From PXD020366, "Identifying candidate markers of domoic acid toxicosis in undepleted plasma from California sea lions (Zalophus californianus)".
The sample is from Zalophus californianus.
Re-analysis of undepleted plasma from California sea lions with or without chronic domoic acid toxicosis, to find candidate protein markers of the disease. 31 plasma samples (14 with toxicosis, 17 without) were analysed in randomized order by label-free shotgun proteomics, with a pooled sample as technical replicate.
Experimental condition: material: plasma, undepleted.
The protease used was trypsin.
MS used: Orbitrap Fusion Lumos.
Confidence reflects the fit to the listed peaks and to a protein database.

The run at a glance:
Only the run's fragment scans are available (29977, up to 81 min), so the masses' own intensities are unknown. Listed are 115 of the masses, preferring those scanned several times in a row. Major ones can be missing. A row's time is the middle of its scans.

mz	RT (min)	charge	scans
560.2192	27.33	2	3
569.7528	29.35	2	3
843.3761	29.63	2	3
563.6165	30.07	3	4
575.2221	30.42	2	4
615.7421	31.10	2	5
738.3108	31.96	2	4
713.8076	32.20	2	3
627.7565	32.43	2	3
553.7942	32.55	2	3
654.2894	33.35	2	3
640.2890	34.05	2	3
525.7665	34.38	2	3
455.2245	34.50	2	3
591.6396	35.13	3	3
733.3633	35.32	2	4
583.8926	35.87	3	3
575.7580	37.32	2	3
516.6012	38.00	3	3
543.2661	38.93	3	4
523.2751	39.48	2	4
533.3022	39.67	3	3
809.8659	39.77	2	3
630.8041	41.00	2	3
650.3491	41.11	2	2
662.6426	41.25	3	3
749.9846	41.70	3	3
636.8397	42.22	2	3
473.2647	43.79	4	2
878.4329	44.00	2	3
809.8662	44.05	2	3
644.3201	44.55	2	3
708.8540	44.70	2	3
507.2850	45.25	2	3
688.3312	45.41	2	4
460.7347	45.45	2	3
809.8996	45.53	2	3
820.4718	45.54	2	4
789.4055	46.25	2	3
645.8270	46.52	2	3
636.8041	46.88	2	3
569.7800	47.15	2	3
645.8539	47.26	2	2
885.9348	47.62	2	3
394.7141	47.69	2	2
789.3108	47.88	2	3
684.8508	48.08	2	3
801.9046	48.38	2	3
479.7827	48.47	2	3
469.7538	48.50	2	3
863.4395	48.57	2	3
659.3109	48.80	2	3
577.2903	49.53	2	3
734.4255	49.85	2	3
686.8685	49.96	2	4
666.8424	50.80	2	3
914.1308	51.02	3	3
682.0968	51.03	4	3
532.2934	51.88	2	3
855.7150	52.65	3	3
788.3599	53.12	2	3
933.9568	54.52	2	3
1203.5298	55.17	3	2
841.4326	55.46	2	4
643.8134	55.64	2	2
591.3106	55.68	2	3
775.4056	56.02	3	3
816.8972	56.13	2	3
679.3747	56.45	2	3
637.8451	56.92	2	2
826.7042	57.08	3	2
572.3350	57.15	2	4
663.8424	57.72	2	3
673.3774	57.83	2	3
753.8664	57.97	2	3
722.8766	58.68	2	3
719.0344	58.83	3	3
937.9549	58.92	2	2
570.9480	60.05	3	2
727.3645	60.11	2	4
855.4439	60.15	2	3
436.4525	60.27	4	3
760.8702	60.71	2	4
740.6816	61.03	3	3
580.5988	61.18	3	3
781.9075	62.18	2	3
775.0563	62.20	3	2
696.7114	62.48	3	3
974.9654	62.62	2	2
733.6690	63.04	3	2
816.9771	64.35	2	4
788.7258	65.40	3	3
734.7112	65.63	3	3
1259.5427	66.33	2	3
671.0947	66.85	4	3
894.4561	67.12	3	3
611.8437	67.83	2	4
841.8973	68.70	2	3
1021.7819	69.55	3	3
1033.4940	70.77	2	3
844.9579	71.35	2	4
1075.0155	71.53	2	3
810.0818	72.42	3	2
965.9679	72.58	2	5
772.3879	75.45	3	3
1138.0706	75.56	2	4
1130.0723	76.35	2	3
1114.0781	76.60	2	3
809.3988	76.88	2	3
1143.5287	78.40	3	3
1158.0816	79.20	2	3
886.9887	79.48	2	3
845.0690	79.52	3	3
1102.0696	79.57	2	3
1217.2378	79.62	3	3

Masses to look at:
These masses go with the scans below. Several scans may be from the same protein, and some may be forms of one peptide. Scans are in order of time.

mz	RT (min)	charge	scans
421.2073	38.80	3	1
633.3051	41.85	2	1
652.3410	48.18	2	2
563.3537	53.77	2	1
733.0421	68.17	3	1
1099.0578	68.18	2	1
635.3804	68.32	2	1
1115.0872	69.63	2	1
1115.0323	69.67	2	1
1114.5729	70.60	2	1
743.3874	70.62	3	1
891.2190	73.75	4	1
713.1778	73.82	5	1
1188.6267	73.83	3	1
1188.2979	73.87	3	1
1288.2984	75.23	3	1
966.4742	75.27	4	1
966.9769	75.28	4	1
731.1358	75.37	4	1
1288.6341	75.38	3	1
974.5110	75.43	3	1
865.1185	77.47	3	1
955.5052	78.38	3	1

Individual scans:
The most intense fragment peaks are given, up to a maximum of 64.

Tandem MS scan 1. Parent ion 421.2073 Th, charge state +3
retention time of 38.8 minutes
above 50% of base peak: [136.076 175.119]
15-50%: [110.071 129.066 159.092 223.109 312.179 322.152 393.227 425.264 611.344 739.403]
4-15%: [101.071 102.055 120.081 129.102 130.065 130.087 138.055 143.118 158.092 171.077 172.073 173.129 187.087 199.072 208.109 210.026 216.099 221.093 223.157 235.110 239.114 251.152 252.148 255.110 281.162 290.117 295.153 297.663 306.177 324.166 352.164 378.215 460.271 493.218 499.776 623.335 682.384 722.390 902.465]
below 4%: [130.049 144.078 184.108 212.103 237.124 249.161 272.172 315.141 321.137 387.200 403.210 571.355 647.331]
Putative peptide: TNGSYGAWLHR
Confidence: 99%
Fragment ions:
101.07,int GA-CO
110.07,immonium H
129.07,int GA
136.08,immonium Y
144.08,int NG-CO
158.09,y1-NH3
159.09,immonium W
172.07,int NG
175.12,y1
199.07,b2-NH3
216.10,b2
221.09,int YG
223.16,int LH-CO
251.15,int LH
255.11,b3-H2O
295.15,y2-NH3
297.66,y4-NH3++
306.18,y4++
312.18,y2
425.26,y3
611.34,y4
682.38,y5
739.40,y6
902.47,y7

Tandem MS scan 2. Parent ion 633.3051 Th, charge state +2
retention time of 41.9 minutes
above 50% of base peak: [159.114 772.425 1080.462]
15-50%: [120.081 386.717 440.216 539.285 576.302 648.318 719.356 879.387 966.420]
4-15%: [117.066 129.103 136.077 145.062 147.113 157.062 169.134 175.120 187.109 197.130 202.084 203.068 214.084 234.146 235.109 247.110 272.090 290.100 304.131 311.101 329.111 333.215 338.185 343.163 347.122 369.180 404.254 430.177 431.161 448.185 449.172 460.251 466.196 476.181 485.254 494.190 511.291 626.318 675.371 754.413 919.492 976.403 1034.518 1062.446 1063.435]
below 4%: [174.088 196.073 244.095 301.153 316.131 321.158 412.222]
Putative peptide: GSSDFPVGDAVSK
Confidence: 99%
Fragment ions:
117.07,a2
120.08,immonium F
129.10,y1-H2O
145.06,b2
147.11,y1
169.13,int PV-CO
197.13,int PV
203.07,int SD
214.08,b3-H2O
234.15,y2
244.10,int GDA
272.09,int SSD-H2O
290.10,int SSD
329.11,b4-H2O
333.22,y3
338.19,y7++
343.16,int VGDA
347.12,b4
369.18,int PVGD
386.72,y8++
404.25,y4
440.22,int PVGDA
460.25,y9++
466.20,a5
476.18,b5-H2O
494.19,b5
539.29,int PVGDAV
576.30,y6
675.37,y7
754.41,y8-H2O
772.43,y8
919.49,y9
1034.52,y10
Probably co-isolated: SVNSC(+57.02)AYFYR (2+), giving y1 175.12, b2 187.11, b3 301.15, y3 485.25, y4 648.32, y5 719.36, y6 879.39, y7 966.42, y8 1080.46

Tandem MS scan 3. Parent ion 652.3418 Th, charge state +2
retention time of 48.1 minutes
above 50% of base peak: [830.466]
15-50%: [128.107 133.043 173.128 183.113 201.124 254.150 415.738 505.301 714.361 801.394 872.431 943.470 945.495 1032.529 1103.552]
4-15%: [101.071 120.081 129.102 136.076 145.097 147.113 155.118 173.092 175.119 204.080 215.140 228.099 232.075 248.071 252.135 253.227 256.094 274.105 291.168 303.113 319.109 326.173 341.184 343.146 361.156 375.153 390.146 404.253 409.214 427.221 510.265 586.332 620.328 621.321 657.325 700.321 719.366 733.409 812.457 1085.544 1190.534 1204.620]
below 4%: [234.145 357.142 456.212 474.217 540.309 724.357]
Putative peptide: VTASDPLDTLGSK
Confidence: 99%
Fragment ions:
129.10,y1-H2O
145.10,int TA-CO
147.11,y1
173.09,int TA
173.13,a2
183.11,b2-H2O
201.12,b2
215.14,int TL
234.15,y2
254.15,b3-H2O
256.09,int ASD-H2O
274.11,int ASD
291.17,y3
326.17,int DPL
341.18,b4-H2O
375.15,int TASD
404.25,y4
415.74,y8++
427.22,int PLDT
456.21,b5-H2O
474.22,b5
505.30,y5
540.31,int PLDTL
620.33,y6
733.41,y7
812.46,y8-H2O
830.47,y8
945.50,y9
1032.53,y10
1085.54,y11-H2O
1103.55,y11
1204.62,y12

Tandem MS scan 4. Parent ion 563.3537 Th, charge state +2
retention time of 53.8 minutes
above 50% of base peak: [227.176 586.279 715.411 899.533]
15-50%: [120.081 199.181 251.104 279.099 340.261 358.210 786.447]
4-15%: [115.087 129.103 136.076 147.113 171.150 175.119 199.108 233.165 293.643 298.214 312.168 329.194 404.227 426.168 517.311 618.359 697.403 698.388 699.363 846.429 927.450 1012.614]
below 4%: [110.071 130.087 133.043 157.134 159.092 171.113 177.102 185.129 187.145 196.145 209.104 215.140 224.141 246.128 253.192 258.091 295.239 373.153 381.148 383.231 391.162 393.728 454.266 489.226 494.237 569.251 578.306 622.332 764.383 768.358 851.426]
Putative peptide: ILLAPTLAASR
Confidence: 99%
Fragment ions:
157.13,int LA-CO
171.11,int PT-CO
175.12,y1
185.13,int LA
187.15,int TL-CO
199.11,int PT
199.18,a2
215.14,int TL
227.18,b2
298.21,int LLA
340.26,b3
358.21,y7++
383.23,int LAPT
393.73,y8++
404.23,y4
454.27,int PTLAA
517.31,y5
618.36,y6
697.40,y7-H2O
698.39,y7-NH3
715.41,y7
786.45,y8
899.53,y9
1012.61,y10

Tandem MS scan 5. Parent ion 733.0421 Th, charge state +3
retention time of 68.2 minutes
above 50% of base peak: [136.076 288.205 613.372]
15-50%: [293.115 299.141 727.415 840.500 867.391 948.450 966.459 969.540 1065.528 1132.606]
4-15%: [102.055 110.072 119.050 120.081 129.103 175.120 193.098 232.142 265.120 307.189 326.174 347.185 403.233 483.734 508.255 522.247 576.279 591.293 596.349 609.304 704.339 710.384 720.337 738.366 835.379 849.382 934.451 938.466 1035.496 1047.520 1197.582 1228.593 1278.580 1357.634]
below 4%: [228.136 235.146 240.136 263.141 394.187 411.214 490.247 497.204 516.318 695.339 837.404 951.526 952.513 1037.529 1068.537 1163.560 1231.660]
Putative peptide: EGAIHTEEVVYELNPLDLR
Confidence: 99%
Fragment ions:
102.06,a1
110.07,immonium H
136.08,immonium Y
175.12,y1
228.14,int LN
235.15,int VY-CO
263.14,int VY
265.12,int YE-CO
288.21,y2
293.12,int YE
307.19,y5++
326.17,int PLD
403.23,y3
483.73,b9++
490.25,b5-H2O
497.20,int HTEE
508.26,b5
516.32,y4
591.29,b6-H2O
596.35,y5-NH3
609.30,b6
613.37,y5
710.38,y6-NH3
720.34,b7-H2O
727.42,y6
840.50,y7
849.38,b8-H2O
867.39,b8
938.47,a9
948.45,b9-H2O
951.53,y8-H2O
952.51,y8-NH3
966.46,b9
969.54,y8
1037.53,a10
1047.52,b10-H2O
1065.53,b10
1132.61,y9
1228.59,b11
1357.63,b12

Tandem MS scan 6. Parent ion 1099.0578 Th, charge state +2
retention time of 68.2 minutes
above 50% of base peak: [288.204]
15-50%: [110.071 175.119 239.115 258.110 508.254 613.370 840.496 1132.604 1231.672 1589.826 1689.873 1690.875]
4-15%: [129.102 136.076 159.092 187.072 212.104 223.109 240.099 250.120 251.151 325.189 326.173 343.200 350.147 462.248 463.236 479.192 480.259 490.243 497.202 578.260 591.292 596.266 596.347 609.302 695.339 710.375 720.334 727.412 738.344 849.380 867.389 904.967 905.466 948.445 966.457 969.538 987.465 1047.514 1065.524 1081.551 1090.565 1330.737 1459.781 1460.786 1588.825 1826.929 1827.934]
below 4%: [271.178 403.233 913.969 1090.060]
The same neutral mass as scan 5, in a different charge state and at about the same time. Recurring here: that scan's y1, y2, y3, y5, y6, y7, y8 and y9.
Putative peptide: EGAIHTEEVVYELNPLDLR
Confidence: 99%
Fragment ions:
110.07,immonium H
136.08,immonium Y
175.12,y1
187.07,b2
212.10,int NP
239.12,int HT
240.10,b3-H2O
251.15,int IH
258.11,b3
271.18,y2-NH3
288.20,y2
325.19,int LNP
326.17,int PLD
403.23,y3
480.26,a5
490.24,b5-H2O
497.20,int HTEE
508.25,b5
591.29,b6-H2O
596.35,y5-NH3
609.30,b6
613.37,y5
720.33,b7-H2O
727.41,y6
738.34,b7
840.50,y7
849.38,b8-H2O
867.39,b8
904.97,y15-H2O++
905.47,y15-NH3++
913.97,y15++
948.45,b9-H2O
966.46,b9
969.54,y8
1047.51,b10-H2O
1065.52,b10
1090.06,parent-H2O++
1090.57,parent-H2O++ iso1
1132.60,y9
1231.67,y10
1330.74,y11
1459.78,y12
1460.79,y12 iso1
1588.83,y13
1589.83,y13 iso1
1689.87,y14
1690.88,y14 iso1
1826.93,y15
1827.93,y15 iso1

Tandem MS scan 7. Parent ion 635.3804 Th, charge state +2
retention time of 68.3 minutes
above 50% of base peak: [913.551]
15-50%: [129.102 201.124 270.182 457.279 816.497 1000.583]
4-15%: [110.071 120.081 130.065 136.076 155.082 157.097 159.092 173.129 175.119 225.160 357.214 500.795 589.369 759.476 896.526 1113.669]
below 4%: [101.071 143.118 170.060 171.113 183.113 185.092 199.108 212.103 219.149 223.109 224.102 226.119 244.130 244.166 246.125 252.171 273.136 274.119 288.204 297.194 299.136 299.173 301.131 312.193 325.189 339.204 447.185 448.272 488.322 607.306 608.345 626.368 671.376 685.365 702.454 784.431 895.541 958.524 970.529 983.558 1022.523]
Putative peptide: GVLSPGGLTSLLR
Confidence: 99%
Fragment ions:
129.10,a2
143.12,int GL-CO
155.08,int PG
157.10,b2
171.11,int GL
173.13,int LS-CO
175.12,y1
183.11,int LS-H2O
185.09,int SP
201.12,int LS
212.10,int PGG
252.17,b3-H2O
270.18,b3
288.20,y2
299.14,int SPGG
325.19,int PGGL
339.20,b4-H2O
357.21,b4
448.27,y9-H2O++
457.28,y9++
488.32,y4
500.80,y10++
589.37,y5
702.45,y6
759.48,y7
816.50,y8
895.54,y9-H2O
896.53,y9-NH3
913.55,y9
983.56,y10-NH3
1000.58,y10
1113.67,y11

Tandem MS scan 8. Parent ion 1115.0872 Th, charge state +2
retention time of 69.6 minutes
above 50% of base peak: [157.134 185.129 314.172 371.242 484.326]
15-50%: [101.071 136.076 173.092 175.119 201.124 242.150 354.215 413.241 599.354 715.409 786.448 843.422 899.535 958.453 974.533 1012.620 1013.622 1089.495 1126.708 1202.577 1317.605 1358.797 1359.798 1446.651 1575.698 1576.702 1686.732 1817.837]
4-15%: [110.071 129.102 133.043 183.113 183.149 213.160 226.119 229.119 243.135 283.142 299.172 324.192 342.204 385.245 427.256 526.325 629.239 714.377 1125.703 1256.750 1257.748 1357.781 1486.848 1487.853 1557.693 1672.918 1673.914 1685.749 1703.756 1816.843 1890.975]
Putative peptide: LPQGC(+57.02)GEQTMILLAPTLAASR at M+2
Confidence: 85%
Competing matches: LPQGC(+57.02)GEQ(+0.98)TMILLAPTLAASR at M+1 (confidence 5%)
The 1 Da shift has two readings: isotope or deamidation.
Fragment ions (best match):
101.07,immonium Q
133.04,immonium C(cam)
175.12,y1
183.15,a2
715.41,y7
786.45,y8
899.54,y9
1012.62,y10
1013.62,y10 iso1
1125.70,y11
1126.71,y11 iso1
1256.75,y12
1257.75,y12 iso1
1357.78,y13

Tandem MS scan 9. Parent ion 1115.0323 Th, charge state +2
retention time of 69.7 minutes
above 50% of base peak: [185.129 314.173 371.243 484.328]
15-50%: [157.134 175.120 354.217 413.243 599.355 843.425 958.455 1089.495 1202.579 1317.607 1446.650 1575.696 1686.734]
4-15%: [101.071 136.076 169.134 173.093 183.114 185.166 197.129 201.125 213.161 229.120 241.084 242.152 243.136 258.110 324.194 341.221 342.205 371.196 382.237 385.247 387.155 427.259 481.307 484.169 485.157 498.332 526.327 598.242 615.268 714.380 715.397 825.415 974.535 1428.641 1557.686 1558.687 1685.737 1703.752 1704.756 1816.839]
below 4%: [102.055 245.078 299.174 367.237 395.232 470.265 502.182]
Putative peptide: ALEVLQEEDLMDEDDIPVR
Confidence: 99%
Fragment ions:
101.07,immonium Q
102.06,immonium E
157.13,a2
169.13,int PV-CO
175.12,y1
185.13,b2
185.17,int VL-CO
197.13,int PV
201.13,int EV-CO
213.16,int VL
229.12,int EV
242.15,int LQ
243.14,int LE
245.08,int ED
258.11,int QE
314.17,b3
324.19,int LEV-H2O
341.22,int VLQ
342.21,int LEV
354.22,y3-NH3
371.20,int LQE
371.24,y3
385.25,a4
387.16,int QEE
395.23,b4-H2O
413.24,b4
470.27,int EVLQ
484.33,y4
498.33,a5
502.18,int QEED
526.33,b5
599.36,y5
714.38,y6
825.42,y7-H2O
843.43,y7
958.46,y8
1089.50,y9
1202.58,y10
1317.61,y11
1428.64,y12-H2O
1446.65,y12
1557.69,y13-H2O
1558.69,y13-H2O iso1
1575.70,y13
1685.74,y14-H2O
1686.73,y14-NH3
1703.75,y14
1704.76,y14 iso1
1816.84,y15

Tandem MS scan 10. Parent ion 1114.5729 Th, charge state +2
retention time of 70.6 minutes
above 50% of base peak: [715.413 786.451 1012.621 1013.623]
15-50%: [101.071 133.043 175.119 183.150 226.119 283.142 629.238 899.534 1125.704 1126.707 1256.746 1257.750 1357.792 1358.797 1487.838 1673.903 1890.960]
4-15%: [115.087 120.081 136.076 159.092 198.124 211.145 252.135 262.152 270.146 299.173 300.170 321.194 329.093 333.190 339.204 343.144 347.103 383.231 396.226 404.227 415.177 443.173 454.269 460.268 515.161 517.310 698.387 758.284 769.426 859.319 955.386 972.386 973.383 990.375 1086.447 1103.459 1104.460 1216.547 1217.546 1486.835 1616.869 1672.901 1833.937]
Relative to scan 4, the neutral mass is about 1102.44 Da heavier. Shared peaks include that scan's y1, y4, y5, y7, y8, y9 and y10.
Putative peptide: LPQGC(+57.02)GEQ(+0.98)TMILLAPTLAASR
Confidence: 98%
Fragment ions:
101.07,immonium Q
133.04,immonium C(cam)
175.12,y1
183.15,a2
198.12,int PQ-CO
211.15,b2
226.12,int PQ
252.14,int APT-H2O
262.15,y2
270.15,int APT
283.14,int PQG
321.19,b3-H2O
329.09,int C(+57.02)GE-H2O
333.19,y3
339.20,b3
347.10,int C(+57.02)GE
383.23,int LAPT
396.23,b4
404.23,y4
443.17,int PQGC(+57.02)
454.27,int PTLAA
517.31,y5
629.24,int PQGC(+57.02)GE
698.39,y7-NH3
715.41,y7
769.43,y8-NH3
786.45,y8
899.53,y9
955.39,b9-NH3
1012.62,y10
1013.62,y10 iso1
1103.46,b10
1104.46,b10 iso1
1125.70,y11
1126.71,y11 iso1
1216.55,b11
1217.55,b11 iso1
1256.75,y12
1257.75,y12 iso1
1357.79,y13
1486.84,y14
1672.90,y16

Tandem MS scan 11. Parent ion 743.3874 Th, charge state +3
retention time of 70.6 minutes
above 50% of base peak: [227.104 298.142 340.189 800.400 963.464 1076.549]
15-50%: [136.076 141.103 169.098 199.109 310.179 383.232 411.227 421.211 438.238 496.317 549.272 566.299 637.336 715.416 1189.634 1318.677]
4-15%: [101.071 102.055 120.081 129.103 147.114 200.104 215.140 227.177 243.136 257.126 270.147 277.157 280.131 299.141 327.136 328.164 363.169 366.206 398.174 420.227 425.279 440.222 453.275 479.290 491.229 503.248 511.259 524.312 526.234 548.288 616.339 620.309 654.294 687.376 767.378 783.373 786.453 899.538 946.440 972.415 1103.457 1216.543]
Putative peptide: LPQ(+0.98)GC(+57.02)GEQTMILLAPTLAASR
Confidence: 45%
Competing matches: LPQGC(+57.02)GEQ(+0.98)TMILLAPTLAASR (confidence 10%)
The fragments leave the site open.
Fragment ions (best match):
101.07,immonium Q
102.06,immonium E
340.19,b3
715.42,y7
786.45,y8
899.54,y9
972.42,b9
1103.46,b10
1216.54,b11

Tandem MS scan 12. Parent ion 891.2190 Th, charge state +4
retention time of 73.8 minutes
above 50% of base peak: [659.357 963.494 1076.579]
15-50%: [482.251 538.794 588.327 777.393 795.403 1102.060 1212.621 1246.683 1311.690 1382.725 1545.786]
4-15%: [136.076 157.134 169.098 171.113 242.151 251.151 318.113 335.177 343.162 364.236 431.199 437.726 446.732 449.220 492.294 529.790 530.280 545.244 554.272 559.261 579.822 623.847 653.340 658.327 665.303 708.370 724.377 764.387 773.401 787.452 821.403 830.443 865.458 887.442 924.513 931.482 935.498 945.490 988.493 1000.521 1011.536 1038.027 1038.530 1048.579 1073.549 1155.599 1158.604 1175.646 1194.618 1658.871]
Putative peptide: LHLQTDSPALVALGAVDMALYAVGGSSHKPLNMGK
Confidence: 99%
Fragment ions:
136.08,immonium Y
169.10,int PA
171.11,int VA
242.15,int LQ
251.15,b2
318.11,int DMA
335.18,y3
343.16,int GAVD
364.24,b3
431.20,int DMAL
437.73,b8-H2O++
446.73,b8++
449.22,y4
482.25,b9++
492.29,b4
529.79,b10-H2O++
530.28,b10-NH3++
538.79,b10++
588.33,b11++
623.85,b12++
659.36,y6
708.37,b6
764.39,y15-H2O++
773.40,y15++
777.39,b7-H2O
787.45,y7
795.40,b7
865.46,y17++
924.51,y8
935.50,a9
945.49,b9-H2O
963.49,b9
988.49,y19++
1011.54,y9
1038.03,y20++
1038.53,y20++ iso1
1048.58,a10
1073.55,y21++
1076.58,b10
1102.06,y22++
1155.60,y11
1158.60,y23++
1175.65,b11
1194.62,y12-H2O
1212.62,y12
1246.68,b12
1311.69,y13
1382.73,y14
1545.79,y15
1658.87,y16

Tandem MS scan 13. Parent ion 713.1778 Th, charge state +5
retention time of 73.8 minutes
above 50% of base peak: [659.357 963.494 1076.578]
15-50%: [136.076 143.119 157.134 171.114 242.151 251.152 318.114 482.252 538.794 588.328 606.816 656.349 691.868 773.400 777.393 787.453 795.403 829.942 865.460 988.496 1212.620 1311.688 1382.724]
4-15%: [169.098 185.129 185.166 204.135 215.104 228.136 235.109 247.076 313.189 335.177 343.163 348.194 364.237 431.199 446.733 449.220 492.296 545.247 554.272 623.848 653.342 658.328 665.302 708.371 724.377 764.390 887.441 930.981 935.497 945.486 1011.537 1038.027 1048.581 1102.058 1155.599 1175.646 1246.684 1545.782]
Same neutral mass as scan 12, in a different charge state and at about the same time. Shared peaks include scan 12's y13, y14, y15, y15++, y17++, y19++, y20++ and y22++.
Putative peptide: LHLQTDSPALVALGAVDMALYAVGGSSHKPLNMGK
Confidence: 99%
Fragment ions:
136.08,immonium Y
143.12,int VA-CO
157.13,int AL-CO
169.10,int PA
171.11,int VA
185.13,int AL
204.14,y2
215.10,int VD
228.14,int LN
235.11,int YA
242.15,int LQ
247.08,int DM
251.15,b2
313.19,int ALGA
318.11,int DMA
335.18,y3
343.16,int GAVD
348.19,int ALY
364.24,b3
431.20,int DMAL
446.73,b8++
449.22,y4
482.25,b9++
492.30,b4
538.79,b10++
588.33,b11++
606.82,y12++
623.85,b12++
656.35,y13++
659.36,y6
691.87,y14++
708.37,b6
764.39,y15-H2O++
773.40,y15++
777.39,b7-H2O
787.45,y7
795.40,b7
829.94,y16++
865.46,y17++
930.98,y18++
935.50,a9
945.49,b9-H2O
963.49,b9
988.50,y19++
1011.54,y9
1038.03,y20++
1048.58,a10
1076.58,b10
1102.06,y22++
1155.60,y11
1175.65,b11
1212.62,y12
1246.68,b12
1311.69,y13
1382.72,y14
1545.78,y15

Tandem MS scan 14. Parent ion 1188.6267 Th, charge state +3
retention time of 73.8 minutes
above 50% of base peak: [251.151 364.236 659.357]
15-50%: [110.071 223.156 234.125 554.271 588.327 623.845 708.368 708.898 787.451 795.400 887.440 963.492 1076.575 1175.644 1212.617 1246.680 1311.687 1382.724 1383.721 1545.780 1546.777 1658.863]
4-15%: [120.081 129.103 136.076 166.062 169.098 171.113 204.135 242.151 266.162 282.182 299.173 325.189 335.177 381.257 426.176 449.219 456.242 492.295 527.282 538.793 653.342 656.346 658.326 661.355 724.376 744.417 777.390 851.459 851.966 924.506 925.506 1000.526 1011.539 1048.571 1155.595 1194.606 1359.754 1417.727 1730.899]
Putative peptide: LHLQTDSPALVALGAVDMALYAVGGSSHKPLNMGK at M+2
Confidence: 99%
Fragment ions:
110.07,immonium H
129.10,y1-H2O
136.08,immonium Y
169.10,int PA
171.11,int VA
204.14,y2
223.16,a2
242.15,int LQ
251.15,b2
266.16,int HK
282.18,int PAL
325.19,int PLN
335.18,y3
364.24,b3
449.22,y4
492.30,b4
538.79,b10++
588.33,b11++
623.85,b12++
656.35,y13++
659.36,y6
708.37,b6
708.90,b14++
744.42,b15++
777.39,b7-H2O
787.45,y7
795.40,b7
851.46,b17++
851.97,b17++ iso1
924.51,y8
925.51,y8 iso1
963.49,b9
1000.53,b20-NH3++
1011.54,y9
1076.58,b10
1155.60,y11
1175.64,b11
1194.61,y12-H2O
1212.62,y12
1246.68,b12
1311.69,y13
1359.75,b13
1382.72,y14
1383.72,y14 iso1
1545.78,y15
1546.78,y15 iso1
1658.86,y16

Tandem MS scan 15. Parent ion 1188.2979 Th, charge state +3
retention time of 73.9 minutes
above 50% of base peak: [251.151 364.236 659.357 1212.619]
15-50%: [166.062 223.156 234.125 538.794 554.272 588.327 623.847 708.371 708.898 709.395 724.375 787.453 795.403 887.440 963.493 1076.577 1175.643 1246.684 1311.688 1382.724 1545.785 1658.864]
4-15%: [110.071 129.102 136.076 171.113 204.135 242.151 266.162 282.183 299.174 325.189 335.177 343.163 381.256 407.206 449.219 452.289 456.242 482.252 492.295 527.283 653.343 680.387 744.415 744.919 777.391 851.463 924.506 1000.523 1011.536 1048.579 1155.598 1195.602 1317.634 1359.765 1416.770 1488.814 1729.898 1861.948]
Putative peptide: LHLQTDSPALVALGAVDMALYAVGGSSHKPLNMGK at M+1
Confidence: 90%
Fragment ions:
110.07,immonium H
129.10,y1-H2O
136.08,immonium Y
171.11,int VA
204.14,y2
223.16,a2
242.15,int LQ
251.15,b2
266.16,int HK
282.18,int PAL
325.19,int PLN
335.18,y3
343.16,int GAVD
364.24,b3
449.22,y4
452.29,int PALVA
482.25,b9++
492.30,b4
538.79,b10++
588.33,b11++
623.85,b12++
659.36,y6
680.39,b13++
708.37,b6
708.90,b14++
709.40,b14++ iso1
744.42,b15++
744.92,b15++ iso1
777.39,b7-H2O
787.45,y7
795.40,b7
851.46,b17++
924.51,y8
963.49,b9
1000.52,b20-NH3++
1011.54,y9
1048.58,a10
1076.58,b10
1155.60,y11
1175.64,b11
1195.60,y12-NH3
1212.62,y12
1246.68,b12
1311.69,y13
1359.77,b13
1382.72,y14
1545.79,y15
1658.86,y16
1729.90,y17

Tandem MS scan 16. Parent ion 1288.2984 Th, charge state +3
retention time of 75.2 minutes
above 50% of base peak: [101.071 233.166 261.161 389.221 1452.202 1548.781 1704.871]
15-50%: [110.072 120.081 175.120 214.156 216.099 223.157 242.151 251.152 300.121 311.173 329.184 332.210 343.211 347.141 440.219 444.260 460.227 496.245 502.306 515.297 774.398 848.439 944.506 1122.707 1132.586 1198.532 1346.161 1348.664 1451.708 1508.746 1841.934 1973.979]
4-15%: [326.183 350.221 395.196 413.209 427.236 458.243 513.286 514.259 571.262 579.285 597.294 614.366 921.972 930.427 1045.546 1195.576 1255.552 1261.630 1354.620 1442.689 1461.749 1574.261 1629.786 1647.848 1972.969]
Putative peptide: FLQLSQMLPDSLTTWEMHGVSLSESTGLC(+57.02)VATPAR
Confidence: 99%
Fragment ions:
101.07,immonium Q
110.07,immonium H
120.08,immonium F
175.12,y1
214.16,int LQ-CO
216.10,int SQ
233.17,a2
242.15,int LQ
261.16,b2
300.12,int PDS
311.17,int QLS-H2O
326.18,y3-NH3
329.18,int QLS
343.21,y3
347.14,int SQM
389.22,b3
413.21,int LPDS
427.24,y4-NH3
444.26,y4
460.23,int LSQM
502.31,b4
515.30,y5
614.37,y6
774.40,y7
848.44,b7
944.51,y9
1045.55,y10
1132.59,y11
1261.63,y12
1348.66,y13
1442.69,y27-H2O++
1451.71,y27++
1452.20,y27++ iso1
1461.75,y14
1548.78,y15
1647.85,y16
1704.87,y17
1841.93,y18
1972.97,y19
1973.98,y19 iso1

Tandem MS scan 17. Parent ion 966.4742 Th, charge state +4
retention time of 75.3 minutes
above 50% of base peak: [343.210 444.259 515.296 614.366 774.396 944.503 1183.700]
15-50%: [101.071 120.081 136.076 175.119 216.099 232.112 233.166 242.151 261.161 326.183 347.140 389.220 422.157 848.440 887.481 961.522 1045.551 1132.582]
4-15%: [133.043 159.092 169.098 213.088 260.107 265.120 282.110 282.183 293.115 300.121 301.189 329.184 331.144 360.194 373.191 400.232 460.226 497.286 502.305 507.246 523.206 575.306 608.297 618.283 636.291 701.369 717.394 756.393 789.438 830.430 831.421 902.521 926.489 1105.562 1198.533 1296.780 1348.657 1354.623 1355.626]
Same neutral mass as scan 16, at another charge and at about the same time. Recurring here: that scan's y4, y5, y6, y7, y9, y10, y11 and y13.
Putative peptide: FLQLSQMLPDSLTTWEMHGVSLSESTGLC(+57.02)VATPAR
Confidence: 99%
Fragment ions:
101.07,immonium Q
120.08,immonium F
133.04,immonium C(cam)
159.09,immonium W
169.10,int PA
175.12,y1
213.09,int PD
216.10,int SQ
232.11,int QM-CO
233.17,a2
242.15,int LQ
260.11,int QM
261.16,b2
282.11,int PDS-H2O
300.12,int PDS
326.18,y3-NH3
329.18,int QLS
331.14,int GLC(+57.02)
343.21,y3
347.14,int SQM
373.19,int QML
389.22,b3
444.26,y4
460.23,int LSQM
497.29,y5-H2O
502.31,b4
515.30,y5
614.37,y6
717.39,b6
774.40,y7
830.43,b7-H2O
848.44,b7
887.48,y8
926.49,y9-H2O
944.50,y9
961.52,b8
1045.55,y10
1132.58,y11
1348.66,y13

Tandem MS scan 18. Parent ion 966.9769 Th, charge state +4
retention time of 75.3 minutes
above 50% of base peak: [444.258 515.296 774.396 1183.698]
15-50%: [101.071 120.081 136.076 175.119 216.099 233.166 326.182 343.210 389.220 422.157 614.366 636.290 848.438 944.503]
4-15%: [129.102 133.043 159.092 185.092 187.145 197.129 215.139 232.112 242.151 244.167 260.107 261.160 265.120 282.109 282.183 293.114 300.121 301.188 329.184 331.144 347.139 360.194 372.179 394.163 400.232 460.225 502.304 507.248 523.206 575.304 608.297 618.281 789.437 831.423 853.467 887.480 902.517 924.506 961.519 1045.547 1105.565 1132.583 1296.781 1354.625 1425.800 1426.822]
Putative peptide: FLQLSQMLPDSLTTWEMHGVSLSESTGLC(+57.02)VATPAR at M+2
Confidence: 90%
Fragment ions:
101.07,immonium Q
120.08,immonium F
133.04,immonium C(cam)
159.09,immonium W
175.12,y1
187.15,int LT-CO
197.13,int LT-H2O
215.14,int LT
216.10,int SQ
232.11,int QM-CO
233.17,a2
242.15,int LQ
260.11,int QM
261.16,b2
282.11,int PDS-H2O
300.12,int PDS
326.18,y3-NH3
329.18,int QLS
331.14,int GLC(+57.02)
343.21,y3
347.14,int SQM
389.22,b3
444.26,y4
460.23,int LSQM
502.30,b4
515.30,y5
614.37,y6
774.40,y7
848.44,b7
887.48,y8
944.50,y9
961.52,b8
1045.55,y10
1132.58,y11

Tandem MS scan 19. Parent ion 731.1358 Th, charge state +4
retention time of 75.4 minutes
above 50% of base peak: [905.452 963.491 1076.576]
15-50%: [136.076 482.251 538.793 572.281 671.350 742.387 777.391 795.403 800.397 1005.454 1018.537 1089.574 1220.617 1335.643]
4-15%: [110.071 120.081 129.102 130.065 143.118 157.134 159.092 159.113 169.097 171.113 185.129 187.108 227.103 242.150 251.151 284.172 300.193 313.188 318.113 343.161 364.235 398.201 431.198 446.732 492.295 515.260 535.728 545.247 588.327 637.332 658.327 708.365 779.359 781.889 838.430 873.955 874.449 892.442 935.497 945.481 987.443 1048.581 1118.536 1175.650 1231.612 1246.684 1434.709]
Compared with scan 12, this peptide measures about 640.33 Da lighter. Recurring here: that scan's b8++, b9, b9++, b10, b10++, b11, b11++ and b12. Moved by the same mass: scan 12's y8 to 284.17 (y2 here), y11 to 515.26 (y5 here), y12 to 572.28 (y6 here), y13 to 671.35 (y7 here), y14 to 742.39 (y8 here).
Putative peptide: LHLQTDSPALVALGAVDMALYAVGGSSHK
Confidence: 99%
Fragment ions:
110.07,immonium H
129.10,y1-H2O
136.08,immonium Y
143.12,int VA-CO
157.13,int AL-CO
169.10,int PA
171.11,int VA
185.13,int AL
242.15,int LQ
251.15,b2
284.17,y2
313.19,int ALGA
318.11,int DMA
343.16,int GAVD
364.24,b3
398.20,b7++
431.20,int DMAL
446.73,b8++
482.25,b9++
492.30,b4
515.26,y5
538.79,b10++
572.28,y6
588.33,b11++
671.35,y7
708.37,b6
742.39,y8
777.39,b7-H2O
781.89,y16++
795.40,b7
838.43,y17++
873.96,y18++
874.45,b8-H2O
905.45,y9
935.50,a9
945.48,b9-H2O
963.49,b9
1018.54,y10
1048.58,a10
1076.58,b10
1089.57,y11
1175.65,b11
1220.62,y12
1246.68,b12
1335.64,y13
1434.71,y14

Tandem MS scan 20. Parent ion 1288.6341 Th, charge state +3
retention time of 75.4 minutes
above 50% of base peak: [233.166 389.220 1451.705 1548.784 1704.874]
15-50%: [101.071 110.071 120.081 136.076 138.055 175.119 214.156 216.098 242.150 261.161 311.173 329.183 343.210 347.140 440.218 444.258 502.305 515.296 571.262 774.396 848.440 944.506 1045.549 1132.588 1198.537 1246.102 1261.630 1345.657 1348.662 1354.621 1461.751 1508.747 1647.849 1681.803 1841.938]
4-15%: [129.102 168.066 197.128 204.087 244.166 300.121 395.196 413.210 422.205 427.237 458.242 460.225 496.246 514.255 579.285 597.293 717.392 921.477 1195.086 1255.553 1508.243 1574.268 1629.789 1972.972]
Putative peptide: FLQLSQMLPDSLTTWEMHGVSLSESTGLC(+57.02)VATPAR at M+1
Confidence: 99%
Fragment ions:
101.07,immonium Q
110.07,immonium H
120.08,immonium F
175.12,y1
214.16,int LQ-CO
216.10,int SQ
233.17,a2
242.15,int LQ
261.16,b2
300.12,int PDS
311.17,int QLS-H2O
329.18,int QLS
343.21,y3
347.14,int SQM
389.22,b3
427.24,y4-NH3
444.26,y4
460.23,int LSQM
502.31,b4
514.26,int PDSLT
515.30,y5
717.39,b6
774.40,y7
848.44,b7
921.48,y18++
944.51,y9
1045.55,y10
1132.59,y11
1195.09,y22++
1261.63,y12
1345.66,y25++
1348.66,y13
1451.71,y27++
1461.75,y14
1508.24,y28++
1508.75,y28++ iso1
1548.78,y15
1647.85,y16
1704.87,y17
1841.94,y18
1972.97,y19

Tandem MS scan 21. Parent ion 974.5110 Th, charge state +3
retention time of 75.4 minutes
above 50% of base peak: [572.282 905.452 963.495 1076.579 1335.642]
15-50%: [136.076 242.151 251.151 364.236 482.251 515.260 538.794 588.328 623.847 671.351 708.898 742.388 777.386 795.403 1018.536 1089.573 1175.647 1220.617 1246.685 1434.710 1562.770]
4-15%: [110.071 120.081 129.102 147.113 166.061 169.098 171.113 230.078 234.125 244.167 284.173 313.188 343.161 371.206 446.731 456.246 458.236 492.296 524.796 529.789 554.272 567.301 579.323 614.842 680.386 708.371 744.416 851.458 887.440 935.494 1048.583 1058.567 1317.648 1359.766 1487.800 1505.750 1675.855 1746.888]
The same neutral mass as scan 19, in a different charge state and at about the same time. Recurring here: scan 19's y7, y8, y9, y10, y11, y12, y13 and y14.
Putative peptide: LHLQTDSPALVALGAVDMALYAVGGSSHK
Confidence: 99%
Fragment ions:
110.07,immonium H
129.10,y1-H2O
136.08,immonium Y
147.11,y1
169.10,int PA
171.11,int VA
242.15,int LQ
251.15,b2
284.17,y2
313.19,int ALGA
343.16,int GAVD
364.24,b3
371.21,y3
446.73,b8++
458.24,y4
482.25,b9++
492.30,b4
515.26,y5
529.79,b10-H2O++
538.79,b10++
554.27,y6-H2O
572.28,y6
579.32,b11-H2O++
588.33,b11++
614.84,b12-H2O++
623.85,b12++
671.35,y7
680.39,b13++
708.37,b6
708.90,b14++
742.39,y8
744.42,b15++
777.39,b7-H2O
795.40,b7
851.46,b17++
887.44,y9-H2O
905.45,y9
935.49,a9
963.50,b9
1018.54,y10
1048.58,a10
1058.57,b10-H2O
1076.58,b10
1089.57,y11
1175.65,b11
1220.62,y12
1246.69,b12
1335.64,y13
1359.77,b13
1434.71,y14
1505.75,y15
1562.77,y16
1675.86,y17
1746.89,y18

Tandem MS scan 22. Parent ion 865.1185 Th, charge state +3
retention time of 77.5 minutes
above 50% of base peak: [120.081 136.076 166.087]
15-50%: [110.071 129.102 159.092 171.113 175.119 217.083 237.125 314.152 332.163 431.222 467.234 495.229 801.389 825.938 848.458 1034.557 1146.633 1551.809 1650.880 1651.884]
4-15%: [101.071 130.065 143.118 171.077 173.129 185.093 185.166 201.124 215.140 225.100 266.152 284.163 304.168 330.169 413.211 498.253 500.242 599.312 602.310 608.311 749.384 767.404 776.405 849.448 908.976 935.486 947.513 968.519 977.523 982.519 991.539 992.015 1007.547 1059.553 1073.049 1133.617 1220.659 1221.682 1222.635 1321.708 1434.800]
Putative peptide: TDLTSVSVFVDHHLVPSFYLVAF
Confidence: 90%
Fragment ions:
110.07,immonium H
120.08,immonium F
136.08,immonium Y
143.12,int VA-CO
166.09,y1
171.11,int VA
185.09,int PS
215.14,int LT
217.08,b2
237.13,y2
266.15,int VPS-H2O
284.16,int VPS
314.15,int PSF-H2O
330.17,b3
332.16,int PSF
413.21,b4-H2O
431.22,b4
495.23,int PSFY
500.24,b5-H2O
599.31,b6-H2O
767.40,b14-H2O++
776.41,b14++
825.94,b15++
908.98,b17-H2O++
982.52,b18-H2O++
1073.05,b19++
1551.81,b14
1650.88,b15
1651.88,b15 iso1

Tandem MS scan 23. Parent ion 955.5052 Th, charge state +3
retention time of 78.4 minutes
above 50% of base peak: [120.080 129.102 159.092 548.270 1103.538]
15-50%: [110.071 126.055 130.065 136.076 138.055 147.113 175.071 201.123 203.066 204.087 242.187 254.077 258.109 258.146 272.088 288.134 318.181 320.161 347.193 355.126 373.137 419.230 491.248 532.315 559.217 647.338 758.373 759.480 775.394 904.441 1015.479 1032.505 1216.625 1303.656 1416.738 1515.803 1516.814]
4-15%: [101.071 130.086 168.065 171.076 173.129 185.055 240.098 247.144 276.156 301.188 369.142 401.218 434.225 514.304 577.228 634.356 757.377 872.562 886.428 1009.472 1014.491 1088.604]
Putative peptide: DSSTWLTAFVLKVLSLAQEQVGGSAEK
Confidence: 99%
Fragment ions:
101.07,immonium Q
120.08,immonium F
129.10,y1-H2O
130.09,y1-NH3
147.11,y1
159.09,immonium W
173.13,int LS-CO
175.07,a2
185.06,b2-H2O
201.12,int LS
203.07,b2
240.10,int QE-H2O
242.19,int LK
247.14,int FV
258.11,int QE
258.15,y2-H2O
272.09,b3-H2O
276.16,y2
288.13,int TW
318.18,int AFV
320.16,int TAF
347.19,y3
373.14,b4-H2O
401.22,int TWL
419.23,int TAFV
434.23,y4
491.25,y5
548.27,y6
559.22,b5-H2O
577.23,b5
647.34,y7
757.38,y8-H2O
758.37,y8-NH3
775.39,y8
886.43,y9-H2O
904.44,y9
1009.47,b9
1014.49,y10-H2O
1015.48,y10-NH3
1032.51,y10
1103.54,y11
1216.63,y12
1303.66,y13
1416.74,y14
1515.80,y15
1516.81,y15 iso1

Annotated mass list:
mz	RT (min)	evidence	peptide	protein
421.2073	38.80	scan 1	TNGSYGAWLHR	Complement C4-B-like (A0A6J2DQU4)
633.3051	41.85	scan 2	GSSDFPVGDAVSK	Complement C4-B-like (A0A6J2DQU4)
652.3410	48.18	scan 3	VTASDPLDTLGSK	Complement C4-B-like (A0A6J2DQU4)
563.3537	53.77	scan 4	ILLAPTLAASR	Complement C4-B-like (A0A6J2DQU4)
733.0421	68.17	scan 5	EGAIHTEEVVYELNPLDLR	Complement C4-B-like (A0A6J2DQU4)
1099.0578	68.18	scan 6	EGAIHTEEVVYELNPLDLR	Complement C4-B-like (A0A6J2DQU4)
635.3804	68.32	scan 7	GVLSPGGLTSLLR	Complement C4-B-like (A0A6J2DQU4)
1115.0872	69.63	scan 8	LPQGC(+57.02)GEQTMILLAPTLAASR at M+2	Complement C4-B-like (A0A6J2DQU4)
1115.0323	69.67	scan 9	ALEVLQEEDLMDEDDIPVR	Complement C4-B-like (A0A6J2DQU4)
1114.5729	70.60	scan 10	LPQGC(+57.02)GEQ(+0.98)TMILLAPTLAASR	Complement C4-B-like (A0A6J2DQU4)
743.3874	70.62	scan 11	LPQ(+0.98)GC(+57.02)GEQTMILLAPTLAASR (only a guess)	Complement C4-B-like (A0A6J2DQU4), if the peptide is right
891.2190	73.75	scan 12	LHLQTDSPALVALGAVDMALYAVGGSSHKPLNMGK	Complement C4-B-like (A0A6J2DQU4)
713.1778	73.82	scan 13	LHLQTDSPALVALGAVDMALYAVGGSSHKPLNMGK	Complement C4-B-like (A0A6J2DQU4)
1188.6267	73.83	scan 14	LHLQTDSPALVALGAVDMALYAVGGSSHKPLNMGK at M+2	Complement C4-B-like (A0A6J2DQU4)
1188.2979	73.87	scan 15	LHLQTDSPALVALGAVDMALYAVGGSSHKPLNMGK at M+1	Complement C4-B-like (A0A6J2DQU4)
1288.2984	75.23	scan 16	FLQLSQMLPDSLTTWEMHGVSLSESTGLC(+57.02)VATPAR	Complement C4-B-like (A0A6J2DQU4)
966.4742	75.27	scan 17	FLQLSQMLPDSLTTWEMHGVSLSESTGLC(+57.02)VATPAR	Complement C4-B-like (A0A6J2DQU4)
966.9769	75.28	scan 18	FLQLSQMLPDSLTTWEMHGVSLSESTGLC(+57.02)VATPAR at M+2	Complement C4-B-like (A0A6J2DQU4)
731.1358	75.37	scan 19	LHLQTDSPALVALGAVDMALYAVGGSSHK	Complement C4-B-like (A0A6J2DQU4)
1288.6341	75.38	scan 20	FLQLSQMLPDSLTTWEMHGVSLSESTGLC(+57.02)VATPAR at M+1	Complement C4-B-like (A0A6J2DQU4)
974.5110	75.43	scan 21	LHLQTDSPALVALGAVDMALYAVGGSSHK	Complement C4-B-like (A0A6J2DQU4)
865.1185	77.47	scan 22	TDLTSVSVFVDHHLVPSFYLVAF	Complement C4-B-like (A0A6J2DQU4)
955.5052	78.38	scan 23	DSSTWLTAFVLKVLSLAQEQVGGSAEK	Complement C4-B-like (A0A6J2DQU4)

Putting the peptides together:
- Scans 1, 2, 3, 4, 5, 6, 7, 8, 9, 10, 12, 13, 14, 15, 16, 17, 18, 19, 20, 21, 22 and 23: 13 peptides of Complement C4-B-like (LOC113927201, A0A6J2DQU4). These scans cover residues 523-545, 588-622, 755-773, 790-824, 915-927, 934-952, 978-1024 and 1060-1097 of its 1742 residues. Scan 11 may belong here too.